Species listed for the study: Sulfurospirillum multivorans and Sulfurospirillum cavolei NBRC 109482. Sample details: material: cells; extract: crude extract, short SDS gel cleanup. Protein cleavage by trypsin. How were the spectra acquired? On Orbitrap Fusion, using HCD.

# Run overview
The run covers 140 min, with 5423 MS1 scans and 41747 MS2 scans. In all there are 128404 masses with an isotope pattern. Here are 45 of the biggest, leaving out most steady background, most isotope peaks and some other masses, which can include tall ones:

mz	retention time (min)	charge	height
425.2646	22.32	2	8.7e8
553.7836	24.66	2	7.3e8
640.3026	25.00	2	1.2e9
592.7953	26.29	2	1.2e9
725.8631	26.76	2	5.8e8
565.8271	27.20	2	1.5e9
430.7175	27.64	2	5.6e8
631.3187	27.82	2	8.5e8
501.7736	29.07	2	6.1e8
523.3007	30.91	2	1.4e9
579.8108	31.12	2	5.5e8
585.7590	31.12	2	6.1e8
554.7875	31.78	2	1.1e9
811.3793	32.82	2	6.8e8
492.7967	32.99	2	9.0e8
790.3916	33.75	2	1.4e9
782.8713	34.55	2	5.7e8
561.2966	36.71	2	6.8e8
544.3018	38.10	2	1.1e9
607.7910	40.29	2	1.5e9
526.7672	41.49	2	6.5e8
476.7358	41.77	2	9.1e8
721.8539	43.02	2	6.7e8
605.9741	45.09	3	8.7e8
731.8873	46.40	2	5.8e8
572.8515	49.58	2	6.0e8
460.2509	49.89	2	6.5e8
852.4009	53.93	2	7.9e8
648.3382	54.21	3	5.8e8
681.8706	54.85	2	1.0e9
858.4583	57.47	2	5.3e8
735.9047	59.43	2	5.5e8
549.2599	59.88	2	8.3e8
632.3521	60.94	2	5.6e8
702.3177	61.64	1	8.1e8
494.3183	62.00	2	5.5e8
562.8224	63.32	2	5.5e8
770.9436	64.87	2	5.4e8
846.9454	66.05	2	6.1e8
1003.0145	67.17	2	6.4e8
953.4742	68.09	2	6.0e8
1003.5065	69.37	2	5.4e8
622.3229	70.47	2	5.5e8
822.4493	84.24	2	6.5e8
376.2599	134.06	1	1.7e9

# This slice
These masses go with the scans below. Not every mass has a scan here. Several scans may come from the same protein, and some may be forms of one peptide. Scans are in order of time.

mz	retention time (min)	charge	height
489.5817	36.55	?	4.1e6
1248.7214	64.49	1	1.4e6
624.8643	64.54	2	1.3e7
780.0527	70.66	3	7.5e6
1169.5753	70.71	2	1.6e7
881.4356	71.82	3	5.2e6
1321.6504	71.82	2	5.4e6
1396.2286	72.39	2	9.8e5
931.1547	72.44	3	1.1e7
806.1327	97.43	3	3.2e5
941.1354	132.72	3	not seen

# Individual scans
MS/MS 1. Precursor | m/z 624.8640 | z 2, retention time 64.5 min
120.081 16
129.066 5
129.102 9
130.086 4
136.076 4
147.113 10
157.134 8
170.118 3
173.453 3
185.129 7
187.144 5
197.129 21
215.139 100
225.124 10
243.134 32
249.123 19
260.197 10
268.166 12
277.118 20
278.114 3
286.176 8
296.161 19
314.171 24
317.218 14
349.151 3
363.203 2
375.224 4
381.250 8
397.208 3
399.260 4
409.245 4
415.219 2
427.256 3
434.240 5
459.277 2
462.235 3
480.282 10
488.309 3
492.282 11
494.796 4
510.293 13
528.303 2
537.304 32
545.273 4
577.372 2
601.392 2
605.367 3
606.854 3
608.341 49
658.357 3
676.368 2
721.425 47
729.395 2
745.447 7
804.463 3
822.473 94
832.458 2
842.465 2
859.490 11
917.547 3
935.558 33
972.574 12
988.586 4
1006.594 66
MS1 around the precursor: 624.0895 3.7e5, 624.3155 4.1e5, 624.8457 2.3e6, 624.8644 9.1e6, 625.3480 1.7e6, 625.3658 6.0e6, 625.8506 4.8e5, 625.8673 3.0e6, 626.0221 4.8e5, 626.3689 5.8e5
What it could be:
1. EIALTLAGYGLK, almost certain, 99%
Fragment ions: a2 = 215.139, y8 = 822.473, y10 = 1006.594, y6 = 608.341, y7 = 721.425, y9 = 935.558, y5 = 537.304, b2 = 243.134, b3 = 314.171, b3-H2O = 296.161, y3 = 317.218, b5-H2O = 510.293, y1 = 147.113, b2-H2O = 225.124, y2 = 260.197, y4 = 480.282, y1-H2O = 129.102, int. IA-CO = 157.134, a3 = 286.176, int. IA = 185.129, int. AG = 129.066, y10-H2O(2+) = 494.796, y1-NH3 = 130.086, b4-H2O = 409.245, immonium Y = 136.076, y10-H2O = 988.586, a4 = 399.260, y8-H2O = 804.463, b4 = 427.256, y9-H2O = 917.547, int. GYG = 278.114, int. AGYG = 349.151, y9-H2O(2+) = 459.277, b5 = 528.303
Apparently also in the isolation window: FELNGSLIDIK (2+), giving b2 = 277.118, y3 = 375.224, y4 = 488.309, y5 = 601.392, y7 = 745.447, y8 = 859.490, y9 = 972.574

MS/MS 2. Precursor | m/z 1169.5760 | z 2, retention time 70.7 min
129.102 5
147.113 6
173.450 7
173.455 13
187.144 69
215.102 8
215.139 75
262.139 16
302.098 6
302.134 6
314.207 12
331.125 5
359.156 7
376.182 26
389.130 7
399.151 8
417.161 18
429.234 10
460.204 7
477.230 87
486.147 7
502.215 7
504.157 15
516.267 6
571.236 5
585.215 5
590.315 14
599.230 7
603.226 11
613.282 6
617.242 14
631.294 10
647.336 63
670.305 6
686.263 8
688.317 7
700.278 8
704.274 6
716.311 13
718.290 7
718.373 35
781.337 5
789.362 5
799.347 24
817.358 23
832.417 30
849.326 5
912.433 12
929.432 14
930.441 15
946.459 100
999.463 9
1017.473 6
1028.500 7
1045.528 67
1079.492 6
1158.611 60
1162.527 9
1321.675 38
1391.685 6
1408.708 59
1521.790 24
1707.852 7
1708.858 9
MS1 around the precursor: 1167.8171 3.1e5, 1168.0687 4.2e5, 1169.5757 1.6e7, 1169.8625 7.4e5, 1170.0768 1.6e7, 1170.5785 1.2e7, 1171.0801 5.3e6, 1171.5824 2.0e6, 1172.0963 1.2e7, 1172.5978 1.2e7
What it could be:
1. TIVDSDGELSYLVNNAGITNDK, almost certain, 99%
Fragment ions: y9 = 946.459, y4 = 477.230, b2 = 215.139, a2 = 187.144, y10 = 1045.528, y6 = 647.336, y11 = 1158.611, y13 = 1408.708, y12 = 1321.675, y7 = 718.373, y8 = 832.417, y3 = 376.182, y14 = 1521.790, b8-H2O = 799.347, b8 = 817.358, int. VDSD = 417.161, y2 = 262.139, b9 = 930.441, y5 = 590.315, y9-NH3 = 929.432, b3 = 314.207, b9-H2O = 912.433, b4 = 429.234, b6 = 631.294, b11-H2O = 1162.527, b10-H2O = 999.463, y16 M+1 = 1708.858, int. VD = 215.102, b7 = 688.317, y4-NH3 = 460.204, y10-NH3 = 1028.500, y3-NH3 = 359.156, y16 = 1707.852, int. SDGE = 389.130, b7-H2O = 670.305, y13-NH3 = 1391.685, b10 = 1017.473, int. VDS = 302.134, b6-H2O = 613.282, y1 = 147.113, b5 = 516.267, int. DGE = 302.098, a8 = 789.362, y1-H2O = 129.102, int. TND = 331.125

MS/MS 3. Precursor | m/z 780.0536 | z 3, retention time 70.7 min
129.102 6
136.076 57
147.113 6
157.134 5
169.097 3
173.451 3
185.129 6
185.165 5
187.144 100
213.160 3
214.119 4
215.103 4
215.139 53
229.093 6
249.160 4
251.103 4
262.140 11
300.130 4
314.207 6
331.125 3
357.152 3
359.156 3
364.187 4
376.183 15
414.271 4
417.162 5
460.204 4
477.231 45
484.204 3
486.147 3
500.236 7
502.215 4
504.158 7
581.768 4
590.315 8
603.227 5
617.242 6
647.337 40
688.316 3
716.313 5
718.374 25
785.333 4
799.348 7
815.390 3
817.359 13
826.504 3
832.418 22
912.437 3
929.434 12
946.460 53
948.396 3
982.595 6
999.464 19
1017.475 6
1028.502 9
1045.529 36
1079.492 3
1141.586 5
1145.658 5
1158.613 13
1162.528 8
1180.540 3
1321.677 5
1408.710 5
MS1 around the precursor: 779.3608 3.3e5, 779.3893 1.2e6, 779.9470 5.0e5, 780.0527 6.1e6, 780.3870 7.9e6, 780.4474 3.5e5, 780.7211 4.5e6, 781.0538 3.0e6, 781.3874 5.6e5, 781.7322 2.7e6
Same neutral mass as scan 2, at another charge and at about the same time. Shared peaks include that scan's y6, y7, y8, y9, y10, y11, y12 and y13.
What it could be:
1. TIVDSDGELSYLVNNAGITNDK, almost certain, 99%
Fragment ions: a2 = 187.144, immonium Y = 136.076, y9 = 946.460, b2 = 215.139, y4 = 477.231, y6 = 647.337, y10 = 1045.529, y7 = 718.374, y8 = 832.418, b10-H2O = 999.464, y3 = 376.183, y11 = 1158.613, b8 = 817.359, y9-NH3 = 929.434, y2 = 262.140, y10-NH3 = 1028.502, b11-H2O = 1162.528, y5 = 590.315, b8-H2O = 799.348, y1-H2O = 129.102, y1 = 147.113, b10 = 1017.475, b3 = 314.207, int. NN = 229.093, y13 = 1408.710, y12 = 1321.677, int. IV-CO = 185.165, int. VDSD = 417.162, y11-NH3 = 1141.586, int. LSY = 364.187, y4-NH3 = 460.204, int. NNA = 300.130, int. SY = 251.103, int. VN = 214.119, int. VD = 215.103, y3-NH3 = 359.156, int. IV = 213.160, int. NNAG = 357.152, int. TND = 331.125, y8-NH3 = 815.390, b11 = 1180.540, b7 = 688.316, b9-H2O = 912.437

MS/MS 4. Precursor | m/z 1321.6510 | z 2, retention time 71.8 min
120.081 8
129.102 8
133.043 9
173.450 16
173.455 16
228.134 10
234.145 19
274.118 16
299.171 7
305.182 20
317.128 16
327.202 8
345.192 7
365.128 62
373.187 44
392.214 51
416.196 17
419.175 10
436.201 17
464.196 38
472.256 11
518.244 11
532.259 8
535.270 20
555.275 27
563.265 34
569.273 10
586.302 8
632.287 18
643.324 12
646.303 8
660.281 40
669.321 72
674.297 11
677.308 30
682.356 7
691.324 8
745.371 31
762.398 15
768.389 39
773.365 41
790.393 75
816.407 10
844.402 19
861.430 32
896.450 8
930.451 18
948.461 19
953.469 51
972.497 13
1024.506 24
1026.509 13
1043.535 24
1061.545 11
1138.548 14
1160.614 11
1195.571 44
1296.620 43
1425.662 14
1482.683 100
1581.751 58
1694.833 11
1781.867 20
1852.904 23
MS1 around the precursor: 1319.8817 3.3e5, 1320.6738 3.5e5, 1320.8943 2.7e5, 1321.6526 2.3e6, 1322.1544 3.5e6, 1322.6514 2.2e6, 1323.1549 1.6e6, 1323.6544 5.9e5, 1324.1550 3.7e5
What it could be:
1. FGC(cam)VVNIASIVGETGNAGQVNYSASK, almost certain, 99%
Fragment ions: y15 = 1482.683, b7 = 790.393, y6 = 669.321, b3 = 365.128, y16 = 1581.751, y4 = 392.214, y9 = 953.469, y12 = 1195.571, y13 = 1296.620, b7-NH3 = 773.365, b6-NH3 = 660.281, y7 = 768.389, b4 = 464.196, b5 = 563.265, b8 = 861.430, b6 = 677.308, y5 = 555.275, y10 = 1024.506, b10-H2O = 1043.535, y19 = 1852.904, a5 = 535.270, y18 = 1781.867, y3 = 305.182, b9 = 948.461, b8-NH3 = 844.402, y2 = 234.145, b9-H2O = 930.451, a4 = 436.201, int. GC(cam)VV = 416.196, int. GC(cam)V = 317.128, a7 = 762.398, y14 = 1425.662, y11 = 1138.548, b11 = 1160.614, y17 = 1694.833, b10 = 1061.545, int. NI = 228.134, immonium C(cam) = 133.043, y8 = 896.450, immonium F = 120.081, int. VNI = 327.202, y1-H2O = 129.102, int. NIA = 299.171

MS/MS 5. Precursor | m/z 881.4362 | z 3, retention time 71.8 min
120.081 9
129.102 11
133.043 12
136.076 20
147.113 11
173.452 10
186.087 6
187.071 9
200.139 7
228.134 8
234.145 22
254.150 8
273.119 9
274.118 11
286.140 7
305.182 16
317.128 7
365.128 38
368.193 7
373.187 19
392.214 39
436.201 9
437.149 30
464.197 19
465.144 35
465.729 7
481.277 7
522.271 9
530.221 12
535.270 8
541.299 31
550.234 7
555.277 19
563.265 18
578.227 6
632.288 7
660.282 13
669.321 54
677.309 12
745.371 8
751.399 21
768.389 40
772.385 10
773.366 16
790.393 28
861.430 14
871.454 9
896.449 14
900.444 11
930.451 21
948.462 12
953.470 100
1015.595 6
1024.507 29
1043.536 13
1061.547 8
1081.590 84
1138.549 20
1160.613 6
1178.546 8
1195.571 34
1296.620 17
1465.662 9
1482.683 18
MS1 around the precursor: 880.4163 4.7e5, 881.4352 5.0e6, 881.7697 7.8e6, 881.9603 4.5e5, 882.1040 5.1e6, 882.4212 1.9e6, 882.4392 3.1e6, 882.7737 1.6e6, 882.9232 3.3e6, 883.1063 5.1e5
The same neutral mass as scan 4, at another charge and at about the same time. Recurring here: scan 4's y7, y8, y9, y10, y11, y12, y13 and y15.
What it could be:
1. FGC(cam)VVNIASIVGETGNAGQVNYSASK, almost certain, 99%
Fragment ions: y9 = 953.470, y6 = 669.321, y7 = 768.389, y4 = 392.214, b3 = 365.128, y12 = 1195.571, y10 = 1024.507, b7 = 790.393, y2 = 234.145, b9-H2O = 930.451, immonium Y = 136.076, y11 = 1138.549, y5 = 555.277, b4 = 464.197, b5 = 563.265, y15 = 1482.683, y13 = 1296.620, b7-NH3 = 773.366, y3 = 305.182, y8 = 896.449, b8 = 861.430, b6-NH3 = 660.282, b10-H2O = 1043.536, b9 = 948.462, b6 = 677.309, immonium C(cam) = 133.043, y1 = 147.113, y1-H2O = 129.102, b7-H2O = 772.385, y15-NH3 = 1465.662, a4 = 436.201, int. TGN = 273.119, int. GE = 187.071, immonium F = 120.081, int. NI = 228.134, b10 = 1061.547, a5 = 535.270, y12-NH3 = 1178.546, int. NI-CO = 200.139, int. GC(cam)V = 317.128, int. VGE = 286.140, int. NA = 186.087, b11 = 1160.613

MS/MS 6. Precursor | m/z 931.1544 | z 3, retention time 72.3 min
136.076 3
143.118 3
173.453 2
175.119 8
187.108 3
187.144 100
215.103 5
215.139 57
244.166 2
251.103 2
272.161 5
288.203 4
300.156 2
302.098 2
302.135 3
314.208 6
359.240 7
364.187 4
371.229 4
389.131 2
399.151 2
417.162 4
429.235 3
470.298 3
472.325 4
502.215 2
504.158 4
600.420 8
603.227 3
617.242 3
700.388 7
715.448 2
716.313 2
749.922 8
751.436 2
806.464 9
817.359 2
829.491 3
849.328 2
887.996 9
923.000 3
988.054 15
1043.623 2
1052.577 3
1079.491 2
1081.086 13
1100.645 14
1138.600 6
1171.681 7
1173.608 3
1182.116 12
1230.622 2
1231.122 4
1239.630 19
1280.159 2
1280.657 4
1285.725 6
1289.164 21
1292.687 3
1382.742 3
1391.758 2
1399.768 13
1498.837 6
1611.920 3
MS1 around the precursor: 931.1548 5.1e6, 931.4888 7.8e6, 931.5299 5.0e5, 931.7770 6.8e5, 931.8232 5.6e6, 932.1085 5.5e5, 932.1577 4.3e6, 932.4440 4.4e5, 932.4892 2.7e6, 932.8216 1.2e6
Compared with scan 3, the neutral mass is about 453.30 Da heavier. The peaks in common include that scan's b2, b3 and b8. Moved by the same mass: scan 3's y1 to 600.420 (y5 here), y2 to 715.448 (y6 here), y3 to 829.491 (y7 here), y5 to 1043.623 (y9 here), y6 to 1100.645 (y10 here).
What it could be:
1. TIVDSDGELSYLVNNAGITNDKLAIR, almost certain, 99%
Fragment ions: a2 = 187.144, b2 = 215.139, y24(2+) = 1289.164, y23(2+) = 1239.630, y18(2+) = 988.054, y10 = 1100.645, y20(2+) = 1081.086, y13 = 1399.768, y22(2+) = 1182.116, y16(2+) = 887.996, y15(2+) = 806.464, y14(2+) = 749.922, y1 = 175.119, y5 = 600.420, y13(2+) = 700.388, y11 = 1171.681, y3 = 359.240, y14 = 1498.837, y21(2+) = 1138.600, b3 = 314.208, y12 = 1285.725, int. VD = 215.103, int. GIT = 272.161, y23-NH3(2+) = 1231.122, y24-NH3(2+) = 1280.657, int. VDSD = 417.162, y2 = 288.203, y4 = 472.325, int. LSY = 364.187, immonium Y = 136.076, y7 = 829.491, y19(2+) = 1052.577, b4 = 429.235, y13-NH3 = 1382.742, y22-NH3(2+) = 1173.608, y17-NH3(2+) = 923.000, y15 = 1611.920, int. VD-CO = 187.108, int. VDS = 302.135, y24-H2O(2+) = 1280.159, y9 = 1043.623, y23-H2O(2+) = 1230.622, y6 = 715.448, int. SY = 251.103, int. SDGE = 389.131, b8 = 817.359, int. DGE = 302.098, int. GEL = 300.156

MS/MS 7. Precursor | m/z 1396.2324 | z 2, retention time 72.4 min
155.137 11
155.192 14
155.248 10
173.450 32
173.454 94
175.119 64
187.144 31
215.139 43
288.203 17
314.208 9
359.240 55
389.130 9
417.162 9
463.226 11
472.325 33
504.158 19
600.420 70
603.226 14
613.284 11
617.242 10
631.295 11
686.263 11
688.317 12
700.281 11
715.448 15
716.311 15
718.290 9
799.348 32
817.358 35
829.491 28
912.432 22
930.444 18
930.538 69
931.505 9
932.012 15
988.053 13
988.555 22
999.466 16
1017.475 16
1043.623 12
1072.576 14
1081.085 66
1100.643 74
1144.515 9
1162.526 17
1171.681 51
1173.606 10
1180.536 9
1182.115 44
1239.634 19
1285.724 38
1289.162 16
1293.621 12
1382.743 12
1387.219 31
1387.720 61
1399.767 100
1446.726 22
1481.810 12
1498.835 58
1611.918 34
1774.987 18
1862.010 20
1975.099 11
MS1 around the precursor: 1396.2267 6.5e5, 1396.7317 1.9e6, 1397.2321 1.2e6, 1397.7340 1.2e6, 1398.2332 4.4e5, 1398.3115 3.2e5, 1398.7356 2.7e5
Same neutral mass as scan 6, at another charge and at about the same time. The peaks in common include scan 6's y13, y14, y15, y18(2+), y20(2+), y22(2+), y23(2+) and y24(2+).
What it could be:
1. TIVDSDGELSYLVNNAGITNDKLAIR, almost certain, 99%
Fragment ions: y13 = 1399.767, y10 = 1100.643, y5 = 600.420, y8 = 930.538, y20(2+) = 1081.085, y1 = 175.119, parent-NH3(2+) = 1387.720, y14 = 1498.835, y3 = 359.240, y11 = 1171.681, y22(2+) = 1182.115, b2 = 215.139, y12 = 1285.724, b8 = 817.358, y15 = 1611.918, y4 = 472.325, b8-H2O = 799.348, parent-H2O(2+) = 1387.219, a2 = 187.144, y7 = 829.491, b9-H2O = 912.432, y18(2+) M+1 = 988.555, y17 = 1862.010, y23(2+) = 1239.634, y16 = 1774.987, b9 = 930.444, y2 = 288.203, b11-H2O = 1162.526, b10 = 1017.475, b10-H2O = 999.466, y24(2+) = 1289.162, y6 = 715.448, y17(2+) M+1 = 932.012, y20-NH3(2+) = 1072.576, y18(2+) = 988.053, y9 = 1043.623, b12 = 1293.621, y14-NH3 = 1481.810, y13-NH3 = 1382.743, b7 = 688.317, y18 = 1975.099, b6-H2O = 613.284, b6 = 631.295, y22-NH3(2+) = 1173.606, int. SDGE = 389.130, b11 = 1180.536, y17(2+) = 931.505, b3 = 314.208, int. VDSD = 417.162

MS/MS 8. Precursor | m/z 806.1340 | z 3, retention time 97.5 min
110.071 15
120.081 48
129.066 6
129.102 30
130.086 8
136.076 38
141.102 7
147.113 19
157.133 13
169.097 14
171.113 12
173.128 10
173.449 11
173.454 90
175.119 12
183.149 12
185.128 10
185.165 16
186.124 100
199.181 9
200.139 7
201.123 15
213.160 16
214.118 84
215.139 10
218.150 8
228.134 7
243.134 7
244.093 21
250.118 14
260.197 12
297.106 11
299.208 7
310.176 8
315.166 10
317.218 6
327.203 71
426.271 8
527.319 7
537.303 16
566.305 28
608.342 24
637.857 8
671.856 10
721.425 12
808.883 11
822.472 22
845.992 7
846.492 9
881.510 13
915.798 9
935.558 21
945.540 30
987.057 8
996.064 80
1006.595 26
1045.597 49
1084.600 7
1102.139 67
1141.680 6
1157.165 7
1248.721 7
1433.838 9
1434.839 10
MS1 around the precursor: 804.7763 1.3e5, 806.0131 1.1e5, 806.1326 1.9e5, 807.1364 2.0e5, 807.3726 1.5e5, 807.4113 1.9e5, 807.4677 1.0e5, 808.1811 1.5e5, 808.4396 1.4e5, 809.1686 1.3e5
Relative to scan 1, this peptide measures about 1167.67 Da heavier. Recurring here: that scan's y2, y3, y5, y6, y7, y8, y9 and y10.
What it could be:
1. NVLVTGAASGIGKEIALTLAGYGLK, almost certain, 99%
Fragment ions: a2 = 186.124, b2 = 214.118, y21(2+) = 996.064, b3 = 327.203, y23(2+) = 1102.139, y22(2+) = 1045.597, immonium Y = 136.076, y20(2+) = 945.540, y1-H2O = 129.102, y10 = 1006.595, y6 = 608.342, y8 = 822.472, y9 = 935.558, y1 = 147.113, int. VL = 213.160, y5 = 537.303, int. VL-CO = 185.165, int. VT = 201.123, int. IA-CO = 157.133, y18(2+) = 881.510, int. GI = 171.113, y7 = 721.425, y2 = 260.197, int. LT = 215.139, int. IA = 185.128, int. VT-CO = 173.128, y14 M+1 = 1434.839, int. GKE = 315.166, y14 = 1433.838, y17(2+) M+1 = 846.492, y1-NH3 = 130.086, y21-H2O(2+) = 987.057, b3-NH3 = 310.176, b4 = 426.271, y17(2+) = 845.992, int. EI = 243.134, b5 = 527.319, y12 = 1248.721, int. GIG = 228.134, a3 = 299.208, y3 = 317.218, int. GA = 129.066

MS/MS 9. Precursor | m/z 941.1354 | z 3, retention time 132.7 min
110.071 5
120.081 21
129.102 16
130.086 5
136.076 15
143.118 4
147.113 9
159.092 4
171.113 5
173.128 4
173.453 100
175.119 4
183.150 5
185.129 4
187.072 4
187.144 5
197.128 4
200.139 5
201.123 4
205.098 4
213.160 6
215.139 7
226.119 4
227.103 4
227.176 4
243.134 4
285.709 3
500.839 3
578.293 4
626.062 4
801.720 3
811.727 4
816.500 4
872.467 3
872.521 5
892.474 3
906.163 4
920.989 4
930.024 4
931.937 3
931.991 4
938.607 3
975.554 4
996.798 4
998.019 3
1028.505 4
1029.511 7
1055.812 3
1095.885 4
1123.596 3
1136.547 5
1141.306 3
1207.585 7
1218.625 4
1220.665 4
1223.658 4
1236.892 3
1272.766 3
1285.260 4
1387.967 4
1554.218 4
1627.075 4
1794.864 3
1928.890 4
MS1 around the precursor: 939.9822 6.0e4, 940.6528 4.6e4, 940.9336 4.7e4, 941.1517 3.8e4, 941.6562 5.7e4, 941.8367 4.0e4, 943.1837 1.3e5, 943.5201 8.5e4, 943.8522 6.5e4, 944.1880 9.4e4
What it could be:
1. AEIEANGGVAAVIGFDVADEEAFVEGIK isolated at M+1, less likely, 30%
2. AEIEAN(deam)GGVAAVIGFDVADEEAFVEGIK, less likely, 30%
Either deamidation, or the instrument picked a heavier isotope.
Fragment ions for the first candidate: immonium F = 120.081, y1-H2O = 129.102, y1 = 147.113, y11 = 1207.585, y1-NH3 = 130.086, y10 = 1136.547, y8 = 892.474

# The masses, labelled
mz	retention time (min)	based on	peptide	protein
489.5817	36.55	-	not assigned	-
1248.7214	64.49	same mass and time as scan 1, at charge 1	EIALTLAGYGLK	3-oxoacyl-[acyl-carrier-protein] reductase (A0AA86DYY8)
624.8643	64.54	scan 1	EIALTLAGYGLK	3-oxoacyl-[acyl-carrier-protein] reductase (A0AA86DYY8)
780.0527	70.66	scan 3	TIVDSDGELSYLVNNAGITNDK	3-oxoacyl-[acyl-carrier-protein] reductase (A0AA86DYY8)
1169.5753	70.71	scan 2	TIVDSDGELSYLVNNAGITNDK	3-oxoacyl-[acyl-carrier-protein] reductase (A0AA86DYY8)
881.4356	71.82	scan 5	FGC(cam)VVNIASIVGETGNAGQVNYSASK	3-oxoacyl-[acyl-carrier-protein] reductase (A0AA86DYY8)
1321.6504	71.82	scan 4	FGC(cam)VVNIASIVGETGNAGQVNYSASK	3-oxoacyl-[acyl-carrier-protein] reductase (A0AA86DYY8)
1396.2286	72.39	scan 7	TIVDSDGELSYLVNNAGITNDKLAIR	3-oxoacyl-[acyl-carrier-protein] reductase (A0AA86DYY8)
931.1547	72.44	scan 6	TIVDSDGELSYLVNNAGITNDKLAIR	3-oxoacyl-[acyl-carrier-protein] reductase (A0AA86DYY8)
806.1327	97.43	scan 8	NVLVTGAASGIGKEIALTLAGYGLK	3-oxoacyl-[acyl-carrier-protein] reductase (A0AA86DYY8)
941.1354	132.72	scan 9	AEIEANGGVAAVIGFDVADEEAFVEGIK isolated at M+1 (only a guess)	3-oxoacyl-[acyl-carrier-protein] reductase (A0AA86DYY8), if the peptide is right

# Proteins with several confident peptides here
- Scans 1, 2, 3, 4, 5, 6, 7 and 8: 5 peptides of 3-oxoacyl-[acyl-carrier-protein] reductase (SMUL_2528, A0AA86DYY8). These scans cover residues 7-31, 76-101 and 134-159 of its 247 residues. Scan 9 may belong here too.